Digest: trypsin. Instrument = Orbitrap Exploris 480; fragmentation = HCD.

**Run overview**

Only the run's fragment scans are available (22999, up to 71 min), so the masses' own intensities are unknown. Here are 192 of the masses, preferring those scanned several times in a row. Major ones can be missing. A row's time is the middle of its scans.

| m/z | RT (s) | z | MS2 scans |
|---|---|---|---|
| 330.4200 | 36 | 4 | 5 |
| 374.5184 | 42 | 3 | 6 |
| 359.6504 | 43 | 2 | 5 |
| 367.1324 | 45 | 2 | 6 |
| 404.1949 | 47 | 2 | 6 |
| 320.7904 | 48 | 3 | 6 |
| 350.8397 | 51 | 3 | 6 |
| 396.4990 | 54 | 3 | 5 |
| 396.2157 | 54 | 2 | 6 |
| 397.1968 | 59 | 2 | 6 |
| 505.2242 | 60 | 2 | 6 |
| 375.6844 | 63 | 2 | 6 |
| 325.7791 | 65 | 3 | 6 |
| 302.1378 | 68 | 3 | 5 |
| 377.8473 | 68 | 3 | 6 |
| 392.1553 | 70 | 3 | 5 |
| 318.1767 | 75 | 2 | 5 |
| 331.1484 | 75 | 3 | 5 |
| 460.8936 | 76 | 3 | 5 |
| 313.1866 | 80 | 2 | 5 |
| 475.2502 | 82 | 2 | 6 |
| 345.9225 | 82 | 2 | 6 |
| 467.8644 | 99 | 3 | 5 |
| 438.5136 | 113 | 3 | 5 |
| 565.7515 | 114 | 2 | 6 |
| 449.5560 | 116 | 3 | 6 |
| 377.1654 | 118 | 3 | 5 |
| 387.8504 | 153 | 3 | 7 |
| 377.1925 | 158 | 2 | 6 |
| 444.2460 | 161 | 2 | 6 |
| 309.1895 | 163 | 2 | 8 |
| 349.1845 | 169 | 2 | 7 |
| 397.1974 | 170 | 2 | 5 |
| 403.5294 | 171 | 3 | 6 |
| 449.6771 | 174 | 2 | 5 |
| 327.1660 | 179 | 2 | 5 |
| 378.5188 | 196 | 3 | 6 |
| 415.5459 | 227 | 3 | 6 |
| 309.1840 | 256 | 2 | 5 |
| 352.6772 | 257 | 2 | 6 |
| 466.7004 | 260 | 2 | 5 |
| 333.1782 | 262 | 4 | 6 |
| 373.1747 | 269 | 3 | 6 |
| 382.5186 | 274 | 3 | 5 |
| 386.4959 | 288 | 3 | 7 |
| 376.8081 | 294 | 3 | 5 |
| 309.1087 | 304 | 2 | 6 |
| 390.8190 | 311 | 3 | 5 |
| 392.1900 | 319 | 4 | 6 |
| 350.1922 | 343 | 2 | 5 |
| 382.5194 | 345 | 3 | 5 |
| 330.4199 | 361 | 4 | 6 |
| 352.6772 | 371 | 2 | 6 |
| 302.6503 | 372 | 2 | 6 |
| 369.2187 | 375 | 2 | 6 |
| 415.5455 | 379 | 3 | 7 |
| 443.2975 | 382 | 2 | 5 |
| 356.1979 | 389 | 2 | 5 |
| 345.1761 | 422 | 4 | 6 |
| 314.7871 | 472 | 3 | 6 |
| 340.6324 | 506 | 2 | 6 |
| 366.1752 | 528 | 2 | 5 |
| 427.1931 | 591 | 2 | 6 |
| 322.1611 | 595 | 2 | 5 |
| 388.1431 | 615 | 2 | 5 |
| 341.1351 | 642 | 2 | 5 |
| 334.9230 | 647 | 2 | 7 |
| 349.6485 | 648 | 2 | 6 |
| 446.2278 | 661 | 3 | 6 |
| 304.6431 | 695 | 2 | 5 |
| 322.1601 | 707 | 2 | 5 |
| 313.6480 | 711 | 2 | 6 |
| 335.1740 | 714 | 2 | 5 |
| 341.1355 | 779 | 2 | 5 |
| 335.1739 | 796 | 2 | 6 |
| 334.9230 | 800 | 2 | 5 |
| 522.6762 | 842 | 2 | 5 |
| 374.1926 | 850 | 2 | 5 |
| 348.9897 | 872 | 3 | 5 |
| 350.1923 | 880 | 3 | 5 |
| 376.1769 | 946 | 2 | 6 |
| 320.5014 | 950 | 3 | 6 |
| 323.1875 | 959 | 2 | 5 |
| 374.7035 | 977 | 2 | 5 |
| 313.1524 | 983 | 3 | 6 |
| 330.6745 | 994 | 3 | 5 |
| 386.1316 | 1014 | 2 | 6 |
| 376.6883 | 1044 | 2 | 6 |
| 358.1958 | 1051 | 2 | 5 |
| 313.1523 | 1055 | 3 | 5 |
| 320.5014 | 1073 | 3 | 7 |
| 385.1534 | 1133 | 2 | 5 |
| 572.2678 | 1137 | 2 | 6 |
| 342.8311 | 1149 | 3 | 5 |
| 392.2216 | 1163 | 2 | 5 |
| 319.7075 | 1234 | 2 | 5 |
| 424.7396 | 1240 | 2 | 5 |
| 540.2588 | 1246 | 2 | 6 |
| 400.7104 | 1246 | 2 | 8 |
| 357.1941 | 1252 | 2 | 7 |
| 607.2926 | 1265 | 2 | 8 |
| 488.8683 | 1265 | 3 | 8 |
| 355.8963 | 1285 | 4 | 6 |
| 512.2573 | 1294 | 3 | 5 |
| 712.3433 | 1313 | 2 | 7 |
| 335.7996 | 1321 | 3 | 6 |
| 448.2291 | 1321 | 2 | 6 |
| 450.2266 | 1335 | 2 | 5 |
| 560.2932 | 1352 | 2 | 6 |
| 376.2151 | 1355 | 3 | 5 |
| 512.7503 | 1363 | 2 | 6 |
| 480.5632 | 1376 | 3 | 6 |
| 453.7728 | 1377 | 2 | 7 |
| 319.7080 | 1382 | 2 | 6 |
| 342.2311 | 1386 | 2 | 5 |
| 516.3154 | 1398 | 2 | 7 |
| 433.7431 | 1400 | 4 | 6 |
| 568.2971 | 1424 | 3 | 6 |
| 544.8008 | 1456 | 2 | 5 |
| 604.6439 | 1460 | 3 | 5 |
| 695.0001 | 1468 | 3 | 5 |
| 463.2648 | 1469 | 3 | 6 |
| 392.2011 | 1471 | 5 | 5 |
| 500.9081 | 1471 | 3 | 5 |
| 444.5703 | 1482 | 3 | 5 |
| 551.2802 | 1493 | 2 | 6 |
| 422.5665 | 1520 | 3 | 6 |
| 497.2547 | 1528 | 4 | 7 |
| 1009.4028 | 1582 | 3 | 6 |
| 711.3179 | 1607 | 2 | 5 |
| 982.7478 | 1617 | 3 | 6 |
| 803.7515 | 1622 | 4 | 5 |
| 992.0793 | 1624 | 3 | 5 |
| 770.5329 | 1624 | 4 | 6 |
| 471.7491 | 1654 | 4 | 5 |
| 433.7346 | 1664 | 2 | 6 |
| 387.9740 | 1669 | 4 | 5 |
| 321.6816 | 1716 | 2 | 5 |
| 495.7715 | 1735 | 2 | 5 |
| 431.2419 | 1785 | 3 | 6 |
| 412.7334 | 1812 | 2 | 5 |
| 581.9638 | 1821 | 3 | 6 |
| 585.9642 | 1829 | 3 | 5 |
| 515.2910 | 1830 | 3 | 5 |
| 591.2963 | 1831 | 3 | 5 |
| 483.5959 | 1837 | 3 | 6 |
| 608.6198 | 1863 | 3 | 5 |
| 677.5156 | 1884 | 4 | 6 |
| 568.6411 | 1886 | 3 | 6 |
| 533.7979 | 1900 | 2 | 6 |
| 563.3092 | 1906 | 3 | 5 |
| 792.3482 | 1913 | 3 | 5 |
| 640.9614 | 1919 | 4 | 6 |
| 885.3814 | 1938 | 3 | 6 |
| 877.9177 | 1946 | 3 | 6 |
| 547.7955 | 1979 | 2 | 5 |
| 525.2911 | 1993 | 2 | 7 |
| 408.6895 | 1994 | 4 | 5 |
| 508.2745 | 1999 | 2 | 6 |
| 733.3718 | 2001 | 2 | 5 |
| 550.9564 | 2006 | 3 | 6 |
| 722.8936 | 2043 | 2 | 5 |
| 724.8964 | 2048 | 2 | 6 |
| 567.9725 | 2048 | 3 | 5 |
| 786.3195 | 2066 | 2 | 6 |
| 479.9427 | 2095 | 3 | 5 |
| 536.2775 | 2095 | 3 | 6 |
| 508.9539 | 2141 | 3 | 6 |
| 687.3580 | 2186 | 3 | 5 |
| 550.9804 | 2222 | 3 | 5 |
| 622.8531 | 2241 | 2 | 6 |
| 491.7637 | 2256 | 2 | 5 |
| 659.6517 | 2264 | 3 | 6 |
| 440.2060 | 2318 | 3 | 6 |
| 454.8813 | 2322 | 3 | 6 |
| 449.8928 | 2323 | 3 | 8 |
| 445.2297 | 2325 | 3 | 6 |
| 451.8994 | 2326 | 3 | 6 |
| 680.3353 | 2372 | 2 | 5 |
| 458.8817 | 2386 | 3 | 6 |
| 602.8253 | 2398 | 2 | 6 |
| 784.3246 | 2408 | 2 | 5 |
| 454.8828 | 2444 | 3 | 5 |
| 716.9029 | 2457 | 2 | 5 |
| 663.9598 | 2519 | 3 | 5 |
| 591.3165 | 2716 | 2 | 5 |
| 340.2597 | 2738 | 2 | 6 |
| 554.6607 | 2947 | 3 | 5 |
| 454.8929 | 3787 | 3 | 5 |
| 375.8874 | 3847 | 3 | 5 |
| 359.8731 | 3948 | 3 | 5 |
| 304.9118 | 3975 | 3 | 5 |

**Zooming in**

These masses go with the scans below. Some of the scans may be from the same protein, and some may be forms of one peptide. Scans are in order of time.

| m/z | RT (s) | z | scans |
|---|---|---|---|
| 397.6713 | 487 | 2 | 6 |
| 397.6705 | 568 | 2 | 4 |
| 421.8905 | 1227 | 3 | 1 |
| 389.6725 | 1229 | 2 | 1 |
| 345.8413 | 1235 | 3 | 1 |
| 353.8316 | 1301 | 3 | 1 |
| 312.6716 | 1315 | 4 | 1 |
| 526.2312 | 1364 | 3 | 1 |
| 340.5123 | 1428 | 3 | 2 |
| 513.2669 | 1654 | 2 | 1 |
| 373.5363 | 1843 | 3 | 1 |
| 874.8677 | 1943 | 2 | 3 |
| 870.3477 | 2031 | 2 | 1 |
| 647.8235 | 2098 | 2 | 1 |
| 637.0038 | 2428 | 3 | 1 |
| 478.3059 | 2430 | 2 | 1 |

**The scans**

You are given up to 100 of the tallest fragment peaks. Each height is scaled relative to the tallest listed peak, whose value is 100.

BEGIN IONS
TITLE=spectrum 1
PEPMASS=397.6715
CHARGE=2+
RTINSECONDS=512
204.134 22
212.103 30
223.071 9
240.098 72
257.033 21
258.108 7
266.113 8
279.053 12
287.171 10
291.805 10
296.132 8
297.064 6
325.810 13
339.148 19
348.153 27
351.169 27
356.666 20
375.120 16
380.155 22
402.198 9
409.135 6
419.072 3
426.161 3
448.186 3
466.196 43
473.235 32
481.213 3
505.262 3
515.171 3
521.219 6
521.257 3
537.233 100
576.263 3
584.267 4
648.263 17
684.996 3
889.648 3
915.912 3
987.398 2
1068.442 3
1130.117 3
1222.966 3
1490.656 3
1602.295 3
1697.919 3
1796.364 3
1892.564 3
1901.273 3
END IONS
Match: EQADM[Oxidation]GK (prob. 99%)
Peak labels:
| m/z | ion |
|---|---|
| 537.233 | y5 |
| 240.098 | b2-H2O |
| 466.196 | y4 |
| 473.235 | y5-CH4SO |
| 351.169 | y3 |
| 204.134 | y2 |
| 648.263 | y6-NH3 |
| 287.171 | y3-CH4SO |
| 402.198 | y4-CH4SO |
| 258.108 | b2 |
| 426.161 | b4-H2O |
| 448.186 | y4-H2O |

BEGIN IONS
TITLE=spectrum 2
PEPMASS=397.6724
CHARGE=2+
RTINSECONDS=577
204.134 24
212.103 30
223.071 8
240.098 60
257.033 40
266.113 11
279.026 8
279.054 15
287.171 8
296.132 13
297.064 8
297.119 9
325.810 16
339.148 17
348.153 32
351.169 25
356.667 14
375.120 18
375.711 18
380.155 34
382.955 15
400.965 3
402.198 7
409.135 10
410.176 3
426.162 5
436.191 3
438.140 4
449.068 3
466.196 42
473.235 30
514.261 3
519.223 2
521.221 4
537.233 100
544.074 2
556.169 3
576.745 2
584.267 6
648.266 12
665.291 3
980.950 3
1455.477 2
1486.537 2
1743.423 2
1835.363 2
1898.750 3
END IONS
Same precursor as scan 1. The peaks in common include that scan's y2, y3, y4 and y5.
Match: EQADM[Oxidation]GK (prob. 99%)
Peak labels:
| m/z | ion |
|---|---|
| 537.233 | y5 |
| 240.098 | b2-H2O |
| 466.196 | y4 |
| 473.235 | y5-CH4SO |
| 351.169 | y3 |
| 204.134 | y2 |
| 648.266 | y6-NH3 |
| 287.171 | y3-CH4SO |
| 402.198 | y4-CH4SO |
| 426.162 | b4-H2O |
| 665.291 | y6 |
| 519.223 | y5-H2O |

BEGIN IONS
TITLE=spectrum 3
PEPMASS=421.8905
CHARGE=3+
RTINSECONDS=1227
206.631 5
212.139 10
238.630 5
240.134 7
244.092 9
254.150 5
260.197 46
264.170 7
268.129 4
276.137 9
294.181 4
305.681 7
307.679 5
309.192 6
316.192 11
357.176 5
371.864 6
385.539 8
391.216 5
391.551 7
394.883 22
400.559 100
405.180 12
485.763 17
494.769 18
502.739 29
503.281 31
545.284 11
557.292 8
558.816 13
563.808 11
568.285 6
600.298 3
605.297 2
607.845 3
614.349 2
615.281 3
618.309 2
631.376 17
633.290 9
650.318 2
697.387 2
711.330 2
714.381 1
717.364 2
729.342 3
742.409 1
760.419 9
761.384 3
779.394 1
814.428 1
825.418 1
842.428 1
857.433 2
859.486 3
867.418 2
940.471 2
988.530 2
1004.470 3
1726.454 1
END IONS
Match: M[Oxidation]KEVEKNEIK (prob. 99%)
Peak labels:
| m/z | ion |
|---|---|
| 400.559 | prec-CH4SO+++ |
| 260.197 | y2 |
| 503.281 | y4 |
| 502.739 | b8++ |
| 494.769 | y8++ |
| 485.763 | y8-H2O++ |
| 631.376 | y5 |
| 558.816 | y9++ |
| 405.180 | b3 |
| 316.192 | y5++ |
| 212.139 | b2-CH4SO |
| 633.290 | b5 |
| 244.092 | NE internal |
| 276.137 | b2 |
| 760.419 | y6 |
| 307.679 | y5-NH3++ |
| 357.176 | NEI internal |
| 615.281 | b5-H2O |
| 859.486 | y7 |
| 1004.470 | b8 |
| 761.384 | b6 |
| 614.349 | y5-NH3 |
| 940.471 | b8-CH4SO |
| 605.297 | a5 |
| 697.387 | b6-CH4SO |
| 988.530 | y8 |
| 742.409 | y6-H2O |

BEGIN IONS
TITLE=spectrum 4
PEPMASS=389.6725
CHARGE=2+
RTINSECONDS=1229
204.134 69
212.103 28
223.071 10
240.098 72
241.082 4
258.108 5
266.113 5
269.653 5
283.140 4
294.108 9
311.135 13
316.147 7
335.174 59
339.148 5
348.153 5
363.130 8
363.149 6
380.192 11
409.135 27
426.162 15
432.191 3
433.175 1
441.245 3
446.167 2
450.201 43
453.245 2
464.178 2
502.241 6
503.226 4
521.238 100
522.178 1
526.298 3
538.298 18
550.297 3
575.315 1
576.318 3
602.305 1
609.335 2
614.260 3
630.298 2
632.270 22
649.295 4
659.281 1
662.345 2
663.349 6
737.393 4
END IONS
Relative to scan 1, the neutral mass is about 16.00 Da lighter. The peaks in common include that scan's b2 and y2. Moved by the same mass: scan 1's y3 to 335.174, y4 to 450.201, y5 to 521.238.
Match: EQADMGK (prob. 99%)
Peak labels:
| m/z | ion |
|---|---|
| 521.238 | y5 |
| 240.098 | b2-H2O |
| 204.134 | y2 |
| 335.174 | y3 |
| 450.201 | y4 |
| 632.270 | y6-NH3 |
| 426.162 | b4-H2O |
| 311.135 | b3-H2O |
| 316.147 | y6-H2O++ |
| 258.108 | b2 |
| 503.226 | y5-H2O |
| 649.295 | y6 |
| 241.082 | b2-NH3 |
| 432.191 | y4-H2O |
| 446.167 | QADM internal |
| 433.175 | y4-NH3 |

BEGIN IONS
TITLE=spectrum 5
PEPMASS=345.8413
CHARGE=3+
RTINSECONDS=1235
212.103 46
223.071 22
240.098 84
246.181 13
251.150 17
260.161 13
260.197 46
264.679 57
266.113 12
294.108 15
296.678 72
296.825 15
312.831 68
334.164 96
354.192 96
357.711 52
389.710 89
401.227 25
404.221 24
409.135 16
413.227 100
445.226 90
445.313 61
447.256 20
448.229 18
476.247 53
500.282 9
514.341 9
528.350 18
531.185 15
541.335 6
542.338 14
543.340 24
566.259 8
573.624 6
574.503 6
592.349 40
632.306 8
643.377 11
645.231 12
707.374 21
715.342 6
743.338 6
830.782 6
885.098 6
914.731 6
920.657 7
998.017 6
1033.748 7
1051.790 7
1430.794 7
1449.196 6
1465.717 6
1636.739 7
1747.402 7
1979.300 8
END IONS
Compared with scan 2, the neutral mass is about 241.17 Da heavier. Moved by the same mass: scan 2's y2 to 445.313 (y4 here), y3 to 592.349 (y5 here), y4 to 707.374 (y6 here).
Match: EQADM[Oxidation]GKLK (prob. 99%)
Peak labels:
| m/z | ion |
|---|---|
| 354.192 | y6++ |
| 445.226 | y8-NH3++ |
| 389.710 | y7++ |
| 240.098 | b2-H2O |
| 296.678 | y5++ |
| 445.313 | y4 |
| 264.679 | y5-CH4SO++ |
| 357.711 | y7-CH4SO++ |
| 260.197 | y2 |
| 592.349 | y5 |
| 707.374 | y6 |
| 528.350 | y5-CH4SO |
| 643.377 | y6-CH4SO |

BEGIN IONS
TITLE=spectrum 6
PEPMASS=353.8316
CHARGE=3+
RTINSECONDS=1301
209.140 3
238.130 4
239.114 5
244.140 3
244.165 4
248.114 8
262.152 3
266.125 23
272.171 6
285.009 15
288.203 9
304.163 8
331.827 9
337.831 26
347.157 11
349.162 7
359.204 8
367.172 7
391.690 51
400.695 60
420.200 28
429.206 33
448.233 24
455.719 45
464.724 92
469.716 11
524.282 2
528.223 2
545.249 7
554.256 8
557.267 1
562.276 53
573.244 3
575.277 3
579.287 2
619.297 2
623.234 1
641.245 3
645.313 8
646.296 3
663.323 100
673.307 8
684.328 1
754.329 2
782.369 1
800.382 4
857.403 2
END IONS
Match: MAGHTNC[Carbamidomethyl]IR (prob. 99%)
Peak labels:
| m/z | ion |
|---|---|
| 663.323 | y5 |
| 464.724 | y8++ |
| 400.695 | y6++ |
| 562.276 | y4 |
| 391.690 | y6-H2O++ |
| 455.719 | y8-H2O++ |
| 429.206 | y7++ |
| 420.200 | y7-H2O++ |
| 448.233 | y3 |
| 266.125 | AGH internal |
| 288.203 | y2 |
| 645.313 | y5-H2O |
| 545.249 | y4-NH3 |
| 367.172 | AGHT internal |
| 239.114 | HT internal |
| 800.382 | y6 |
| 646.296 | y5-NH3 |
| 857.403 | y7 |
| 782.369 | y6-H2O |

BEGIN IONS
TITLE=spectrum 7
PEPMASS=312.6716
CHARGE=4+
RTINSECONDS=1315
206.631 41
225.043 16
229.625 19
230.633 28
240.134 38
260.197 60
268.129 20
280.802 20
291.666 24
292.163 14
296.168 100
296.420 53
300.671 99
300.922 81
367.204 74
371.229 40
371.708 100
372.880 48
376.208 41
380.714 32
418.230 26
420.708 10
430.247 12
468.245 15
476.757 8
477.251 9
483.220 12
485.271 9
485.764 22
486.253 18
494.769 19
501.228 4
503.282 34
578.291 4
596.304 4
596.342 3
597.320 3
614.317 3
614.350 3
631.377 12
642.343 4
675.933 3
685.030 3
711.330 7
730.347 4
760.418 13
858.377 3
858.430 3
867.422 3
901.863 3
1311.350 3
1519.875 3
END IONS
Against scan 3, the neutral mass is about 15.99 Da lighter. The peaks in common include scan 3's y2, y4, y5, y6 and y8++.
Match: MKEVEKNEIK (prob. 99%)
Peak labels:
| m/z | ion |
|---|---|
| 371.708 | y6-H2O++ |
| 260.197 | y2 |
| 372.880 | y9+++ |
| 371.229 | y3-H2O |
| 503.282 | y4 |
| 380.714 | y6++ |
| 485.764 | y8-H2O++ |
| 494.769 | y8++ |
| 486.253 | y4-NH3 |
| 760.418 | y6 |
| 430.247 | y7++ |
| 631.377 | y5 |
| 485.271 | y4-H2O |
| 501.228 | EKNE internal |
| 614.350 | y5-NH3 |

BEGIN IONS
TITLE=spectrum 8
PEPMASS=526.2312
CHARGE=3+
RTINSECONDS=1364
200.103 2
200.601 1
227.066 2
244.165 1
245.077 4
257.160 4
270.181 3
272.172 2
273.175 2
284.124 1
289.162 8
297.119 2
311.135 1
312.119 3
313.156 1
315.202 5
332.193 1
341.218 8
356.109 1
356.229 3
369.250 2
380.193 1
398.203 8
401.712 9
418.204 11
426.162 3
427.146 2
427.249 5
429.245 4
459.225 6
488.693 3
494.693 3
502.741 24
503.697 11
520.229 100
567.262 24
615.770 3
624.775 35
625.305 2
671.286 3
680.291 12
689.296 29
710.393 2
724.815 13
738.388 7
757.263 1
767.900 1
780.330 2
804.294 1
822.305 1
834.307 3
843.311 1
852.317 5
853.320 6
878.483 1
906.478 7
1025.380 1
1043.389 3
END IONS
Match: QAEDESDREVEGGR (prob. 99%)
Peak labels:
| m/z | ion |
|---|---|
| 520.229 | prec-H2O+++ |
| 624.775 | y11++ |
| 689.296 | y12++ |
| 567.262 | y10++ |
| 502.741 | y9++ |
| 724.815 | y13++ |
| 680.291 | y12-H2O++ |
| 418.204 | y4 |
| 401.712 | y7++ |
| 289.162 | y3 |
| 459.225 | y8++ |
| 245.077 | ED internal |
| 426.162 | b4-H2O |
| 312.119 | b3-NH3 |
| 615.770 | y11-H2O++ |
| 1043.389 | b9-NH3 |
| 427.146 | b4-NH3 |
| 200.103 | b2 |
| 227.066 | ED-H2O internal |
| 757.263 | b7-H2O |
| 311.135 | b3-H2O |
| 200.601 | y4-H2O++ |

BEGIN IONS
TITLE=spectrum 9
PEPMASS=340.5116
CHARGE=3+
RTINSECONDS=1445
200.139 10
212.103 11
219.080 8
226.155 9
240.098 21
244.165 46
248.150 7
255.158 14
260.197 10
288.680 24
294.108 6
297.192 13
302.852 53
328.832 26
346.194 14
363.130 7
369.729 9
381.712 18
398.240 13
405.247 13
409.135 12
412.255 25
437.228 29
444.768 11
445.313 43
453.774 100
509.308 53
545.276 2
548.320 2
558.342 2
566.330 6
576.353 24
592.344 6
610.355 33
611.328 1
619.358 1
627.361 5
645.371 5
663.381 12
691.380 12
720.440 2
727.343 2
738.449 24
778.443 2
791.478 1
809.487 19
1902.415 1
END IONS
Relative to scan 5, the neutral mass is about 15.99 Da lighter. The peaks in common include that scan's y2 and y4. Shifted by that mass, divided by the ion's charge: scan 5's y5 to 576.353, y5++ to 288.680, y6 to 691.380, y6++ to 346.194, y7++ to 381.712.
Match: EQADMGKLK (prob. 99%)
Peak labels:
| m/z | ion |
|---|---|
| 445.313 | y4 |
| 437.228 | y8-NH3++ |
| 576.353 | y5 |
| 288.680 | y5++ |
| 240.098 | b2-H2O |
| 381.712 | y7++ |
| 346.194 | y6++ |
| 691.380 | y6 |
| 260.197 | y2 |
Likely interfering peptide: IPAKTPPAPK, 3+, precursor 340.55. Ions: y2 244.165, y4 412.255, y5 509.308, y6 610.355, y7 738.449, y8 809.487

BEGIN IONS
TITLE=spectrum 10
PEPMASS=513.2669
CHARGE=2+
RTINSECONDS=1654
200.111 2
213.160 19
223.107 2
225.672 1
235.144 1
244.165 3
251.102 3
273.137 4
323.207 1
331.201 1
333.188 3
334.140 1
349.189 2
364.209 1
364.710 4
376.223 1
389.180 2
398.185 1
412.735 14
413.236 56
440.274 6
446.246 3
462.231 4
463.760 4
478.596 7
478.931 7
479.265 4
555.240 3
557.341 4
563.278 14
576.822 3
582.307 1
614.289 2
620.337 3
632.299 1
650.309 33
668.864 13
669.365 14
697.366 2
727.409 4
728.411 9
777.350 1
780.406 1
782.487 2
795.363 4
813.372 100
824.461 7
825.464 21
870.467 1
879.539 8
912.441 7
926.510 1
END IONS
Match: LVYSTETGR (prob. 99%)
Peak labels:
| m/z | ion |
|---|---|
| 813.372 | y7 |
| 650.309 | y6 |
| 213.160 | b2 |
| 563.278 | y5 |
| 912.441 | y8 |
| 795.363 | y7-H2O |
| 462.231 | y4 |
| 273.137 | y5-H2O++ |
| 333.188 | y3 |
| 251.102 | YS internal |
| 223.107 | y4-NH3++ |
| 398.185 | y7-H2O++ |
| 632.299 | y6-H2O |
| 376.223 | b3 |

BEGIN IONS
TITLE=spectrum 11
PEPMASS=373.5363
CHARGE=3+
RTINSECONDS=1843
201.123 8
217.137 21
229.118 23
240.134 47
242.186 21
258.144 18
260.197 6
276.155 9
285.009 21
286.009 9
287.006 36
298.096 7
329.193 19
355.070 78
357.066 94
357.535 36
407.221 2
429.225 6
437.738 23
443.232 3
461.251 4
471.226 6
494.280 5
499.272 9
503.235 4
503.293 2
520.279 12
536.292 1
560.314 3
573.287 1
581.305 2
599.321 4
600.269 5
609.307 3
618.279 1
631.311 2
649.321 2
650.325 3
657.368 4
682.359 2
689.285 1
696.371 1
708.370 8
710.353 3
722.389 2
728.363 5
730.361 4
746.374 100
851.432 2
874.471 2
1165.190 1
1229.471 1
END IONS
Match: MLKPEMIEK (prob. 99%)
Peak labels:
| m/z | ion |
|---|---|
| 746.374 | y6 |
| 437.738 | y7++ |
| 217.137 | a2 |
| 258.144 | y2-H2O |
| 520.279 | y4 |
| 276.155 | y2 |
| 471.226 | PEMI internal |
| 429.225 | y7-NH3++ |
| 600.269 | PEMIE internal |
| 728.363 | y6-H2O |
| 494.280 | y8++ |
| 730.361 | b6 |
| 599.321 | b5 |
| 631.311 | y5-H2O |
| 649.321 | y5 |
| 581.305 | b5-H2O |
| 874.471 | y7 |

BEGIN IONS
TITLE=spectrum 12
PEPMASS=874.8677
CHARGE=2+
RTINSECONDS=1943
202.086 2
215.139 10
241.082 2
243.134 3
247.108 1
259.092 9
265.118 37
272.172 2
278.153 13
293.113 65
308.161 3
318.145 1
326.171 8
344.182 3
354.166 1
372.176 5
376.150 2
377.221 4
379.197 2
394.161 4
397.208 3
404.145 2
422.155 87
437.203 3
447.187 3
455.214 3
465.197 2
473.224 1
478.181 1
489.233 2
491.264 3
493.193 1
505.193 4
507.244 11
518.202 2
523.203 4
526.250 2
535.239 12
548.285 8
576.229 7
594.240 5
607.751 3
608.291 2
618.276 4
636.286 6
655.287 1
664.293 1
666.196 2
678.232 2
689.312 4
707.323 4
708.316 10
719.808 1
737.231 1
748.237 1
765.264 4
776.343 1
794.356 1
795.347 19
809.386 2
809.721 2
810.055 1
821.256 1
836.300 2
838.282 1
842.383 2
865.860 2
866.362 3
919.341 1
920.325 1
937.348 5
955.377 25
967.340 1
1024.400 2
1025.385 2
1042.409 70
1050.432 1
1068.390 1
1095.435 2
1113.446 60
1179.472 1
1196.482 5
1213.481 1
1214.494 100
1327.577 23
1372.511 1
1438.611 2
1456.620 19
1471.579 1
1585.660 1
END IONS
Match: YEEITASC[Carbamidomethyl]SC[Carbamidomethyl]GNVMK (prob. 99%)
Peak labels:
| m/z | ion |
|---|---|
| 1214.494 | y11 |
| 422.155 | b3 |
| 1042.409 | y9 |
| 293.113 | b2 |
| 1113.446 | y10 |
| 265.118 | a2 |
| 955.377 | y8 |
| 1327.577 | y12 |
| 795.347 | y7 |
| 1456.620 | y13 |
| 278.153 | y2 |
| 535.239 | b4 |
| 507.244 | a4 |
| 215.139 | IT internal |
| 708.316 | y6 |
| 259.092 | EE internal |
| 326.171 | EIT-H2O internal |
| 548.285 | y5 |
| 636.286 | b5 |
| 1196.482 | y11-H2O |
| 372.176 | EEI internal |
| 394.161 | a3 |
| 707.323 | b6 |
| 377.221 | y3 |
| 689.312 | b6-H2O |
| 618.276 | b5-H2O |
| 243.134 | EI internal |
| 344.182 | EIT internal |
| 607.751 | y11++ |
| 866.362 | prec-H2O++ isotope |
| 491.264 | y4 |
| 1438.611 | y13-H2O |
| 1025.385 | y9-NH3 |
| 404.145 | b3-H2O |
| 865.860 | prec-H2O++ |
| 1095.435 | y10-H2O |
| 608.291 | a5 |
| 1024.400 | y9-H2O |
| 241.082 | EE-H2O internal |
| 354.166 | EEI-H2O internal |
| 664.293 | y12++ |
| 1585.660 | y14 |
| 776.343 | b7-H2O |
| 794.356 | b7 |
| 1471.579 | b13 |
| 655.287 | y12-H2O++ |
| 719.808 | y13-H2O++ |
| 473.224 | EEIT internal |
| 1372.511 | b12 |

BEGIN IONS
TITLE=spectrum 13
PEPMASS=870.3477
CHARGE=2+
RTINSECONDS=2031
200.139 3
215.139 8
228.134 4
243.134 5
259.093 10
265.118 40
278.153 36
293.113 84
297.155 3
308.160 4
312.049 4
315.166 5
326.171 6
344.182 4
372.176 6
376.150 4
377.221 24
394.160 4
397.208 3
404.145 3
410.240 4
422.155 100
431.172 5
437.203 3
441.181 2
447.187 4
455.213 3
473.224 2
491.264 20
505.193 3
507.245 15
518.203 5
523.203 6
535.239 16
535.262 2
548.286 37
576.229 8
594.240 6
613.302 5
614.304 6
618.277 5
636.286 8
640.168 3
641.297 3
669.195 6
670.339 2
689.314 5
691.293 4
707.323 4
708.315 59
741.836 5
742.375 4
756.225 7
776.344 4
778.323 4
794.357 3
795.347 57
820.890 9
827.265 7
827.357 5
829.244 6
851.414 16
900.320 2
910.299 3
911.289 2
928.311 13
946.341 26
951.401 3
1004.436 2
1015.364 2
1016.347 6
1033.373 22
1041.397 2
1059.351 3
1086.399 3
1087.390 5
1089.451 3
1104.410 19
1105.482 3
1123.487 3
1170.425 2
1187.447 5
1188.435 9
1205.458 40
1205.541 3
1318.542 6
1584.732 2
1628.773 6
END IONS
Against scan 12, this peptide measures about 9.04 Da lighter. The peaks in common include scan 12's b6, b7, y2, y3, y4, y5, y6 and y7. Moved by the same mass: that scan's y8 to 946.341, y9 to 1033.373, y10 to 1104.410, y11 to 1205.458, y12 to 1318.542.
Match: YEEITASC[Trioxidation]SC[Carbamidomethyl]GNVMK (prob. 90%)
Peak labels:
| m/z | ion |
|---|---|
| 422.155 | b3 |
| 293.113 | b2 |
| 708.315 | y6 |
| 795.347 | y7 |
| 265.118 | a2 |
| 1205.458 | y11 |
| 548.286 | y5 |
| 278.153 | y2 |
| 946.341 | y8 |
| 377.221 | y3 |
| 1033.373 | y9 |
| 491.264 | y4 |
| 1104.410 | y10 |
| 535.239 | b4 |
| 507.245 | a4 |
| 259.093 | EE internal |
| 1188.435 | y11-NH3 |
| 215.139 | IT internal |
| 636.286 | b5 |
| 1016.347 | y9-NH3 |
| 326.171 | EIT-H2O internal |
| 1318.542 | y12 |
| 372.176 | EEI internal |
| 243.134 | EI internal |
| 1187.447 | y11-H2O |
| 431.172 | C[Carbamidomethyl]GNV internal |
| 1087.390 | y10-NH3 |
| 618.277 | b5-H2O |
| 689.314 | b6-H2O |
| 344.182 | EIT internal |
| 707.323 | b6 |
| 776.344 | b7-H2O |
| 691.293 | y6-NH3 |
| 778.323 | y7-NH3 |
| 394.160 | a3 |
| 794.357 | b7 |
| 1086.399 | y10-H2O |
| 404.145 | b3-H2O |
| 1015.364 | y9-H2O |
| 473.224 | EEIT internal |

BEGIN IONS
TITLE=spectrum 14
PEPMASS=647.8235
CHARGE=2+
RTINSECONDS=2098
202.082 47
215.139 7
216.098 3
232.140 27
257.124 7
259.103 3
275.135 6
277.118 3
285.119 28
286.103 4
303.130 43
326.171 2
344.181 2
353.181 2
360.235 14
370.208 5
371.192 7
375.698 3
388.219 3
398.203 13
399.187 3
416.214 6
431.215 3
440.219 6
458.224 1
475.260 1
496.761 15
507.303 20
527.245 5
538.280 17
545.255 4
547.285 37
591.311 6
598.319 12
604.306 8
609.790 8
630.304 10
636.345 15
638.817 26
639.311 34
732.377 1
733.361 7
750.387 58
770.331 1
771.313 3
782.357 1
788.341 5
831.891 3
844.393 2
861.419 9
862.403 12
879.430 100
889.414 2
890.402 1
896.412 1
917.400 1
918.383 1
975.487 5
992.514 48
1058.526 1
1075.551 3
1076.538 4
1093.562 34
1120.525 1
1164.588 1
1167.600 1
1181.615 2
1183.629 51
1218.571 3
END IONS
Match: SNTLENEFKGR (prob. 99%)
Peak labels:
| m/z | ion |
|---|---|
| 879.430 | y7 |
| 750.387 | y6 |
| 992.514 | y8 |
| 202.082 | b2 |
| 303.130 | b3 |
| 547.285 | y9++ |
| 1093.562 | y9 |
| 639.311 | prec-NH3++ |
| 285.119 | b3-H2O |
| 232.140 | y2 |
| 638.817 | prec-H2O++ |
| 507.303 | y4 |
| 538.280 | y9-H2O++ |
| 496.761 | y8++ |
| 636.345 | y5 |
| 360.235 | y3 |
| 398.203 | b4-H2O |
| 862.403 | y7-NH3 |
| 861.419 | y7-H2O |
| 604.306 | y10++ |
| 215.139 | TL internal |
| 733.361 | y6-NH3 |
| 275.135 | a3 |
| 440.219 | y7++ |
| 416.214 | b4 |
| 975.487 | y8-NH3 |
| 527.245 | b5-H2O |
| 788.341 | b7 |
| 545.255 | b5 |
| 1076.538 | y9-NH3 |
| 286.103 | b3-NH3 |
| 388.219 | a4 |
| 375.698 | y6++ |
| 399.187 | b4-NH3 |
| 771.313 | b7-NH3 |
| 431.215 | y7-H2O++ |
| 216.098 | NT internal |
| 1075.551 | y9-H2O |
| 277.118 | EF internal |
| 344.181 | TLE internal |
| 326.171 | TLE-H2O internal |
| 770.331 | b7-H2O |
| 732.377 | y6-H2O |
| 1120.525 | b10 |
| 917.400 | b8-H2O |
| 918.383 | b8-NH3 |
| 458.224 | NTLE internal |

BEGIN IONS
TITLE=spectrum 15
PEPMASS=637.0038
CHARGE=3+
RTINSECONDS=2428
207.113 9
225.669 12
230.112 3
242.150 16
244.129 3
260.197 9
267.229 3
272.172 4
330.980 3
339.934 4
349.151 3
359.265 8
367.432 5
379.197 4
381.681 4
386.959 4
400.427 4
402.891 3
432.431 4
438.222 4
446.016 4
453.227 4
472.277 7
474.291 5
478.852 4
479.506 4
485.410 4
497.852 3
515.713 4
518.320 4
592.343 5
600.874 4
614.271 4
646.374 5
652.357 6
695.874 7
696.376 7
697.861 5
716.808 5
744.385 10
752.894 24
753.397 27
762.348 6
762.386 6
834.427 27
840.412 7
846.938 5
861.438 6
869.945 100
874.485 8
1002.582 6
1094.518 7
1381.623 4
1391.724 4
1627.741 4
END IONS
Match: AVAYNSSDVKDITADVLK (prob. 99%)
Peak labels:
| m/z | ion |
|---|---|
| 869.945 | y16++ |
| 753.397 | y14++ isotope |
| 834.427 | y15++ |
| 752.894 | y14++ |
| 242.150 | b3 |
| 744.385 | y14-NH3++ |
| 260.197 | y2 |
| 874.485 | y8 |
| 359.265 | y3 |
| 696.376 | y13++ isotope |
| 695.874 | y13++ |
| 1002.582 | y9 |
| 652.357 | y12++ |
| 861.438 | y16-NH3++ |
| 474.291 | y4 |
| 646.374 | y6 |
| 244.129 | KD internal |
| 349.151 | AYN internal |

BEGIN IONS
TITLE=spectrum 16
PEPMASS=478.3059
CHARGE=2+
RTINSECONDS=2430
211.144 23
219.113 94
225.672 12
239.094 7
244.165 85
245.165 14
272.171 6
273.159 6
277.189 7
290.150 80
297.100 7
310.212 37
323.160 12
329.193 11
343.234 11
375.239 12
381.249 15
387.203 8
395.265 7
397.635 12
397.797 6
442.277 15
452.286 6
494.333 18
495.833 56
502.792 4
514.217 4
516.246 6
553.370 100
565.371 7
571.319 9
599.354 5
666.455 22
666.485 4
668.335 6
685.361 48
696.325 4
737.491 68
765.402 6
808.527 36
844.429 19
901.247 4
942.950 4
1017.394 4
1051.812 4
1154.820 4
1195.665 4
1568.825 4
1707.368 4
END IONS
Match: FAAIPLVPK (prob. 90%)
Peak labels:
| m/z | ion |
|---|---|
| 553.370 | y5 |
| 219.113 | b2 |
| 244.165 | y2 |
| 290.150 | b3 |
| 737.491 | y7 |
| 310.212 | PLV internal |
| 808.527 | y8 |
| 211.144 | IP internal |
| 666.455 | y6 |
| 343.234 | y3 |
| 277.189 | y5++ |
| 395.265 | AIPL internal |

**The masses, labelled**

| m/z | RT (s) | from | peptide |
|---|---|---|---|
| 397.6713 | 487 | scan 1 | EQADM[Oxidation]GK |
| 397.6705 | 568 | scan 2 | EQADM[Oxidation]GK |
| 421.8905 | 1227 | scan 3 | M[Oxidation]KEVEKNEIK |
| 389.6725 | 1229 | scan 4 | EQADMGK |
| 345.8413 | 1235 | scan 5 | EQADM[Oxidation]GKLK |
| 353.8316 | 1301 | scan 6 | MAGHTNC[Carbamidomethyl]IR |
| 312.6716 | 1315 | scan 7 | MKEVEKNEIK |
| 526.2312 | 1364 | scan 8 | QAEDESDREVEGGR |
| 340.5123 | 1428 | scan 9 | EQADMGKLK |
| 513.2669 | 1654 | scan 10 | LVYSTETGR |
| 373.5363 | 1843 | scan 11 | MLKPEMIEK |
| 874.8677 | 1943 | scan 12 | YEEITASC[Carbamidomethyl]SC[Carbamidomethyl]GNVMK |
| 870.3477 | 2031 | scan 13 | YEEITASC[Trioxidation]SC[Carbamidomethyl]GNVMK |
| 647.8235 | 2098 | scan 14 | SNTLENEFKGR |
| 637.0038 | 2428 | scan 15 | AVAYNSSDVKDITADVLK |
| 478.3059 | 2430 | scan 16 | FAAIPLVPK |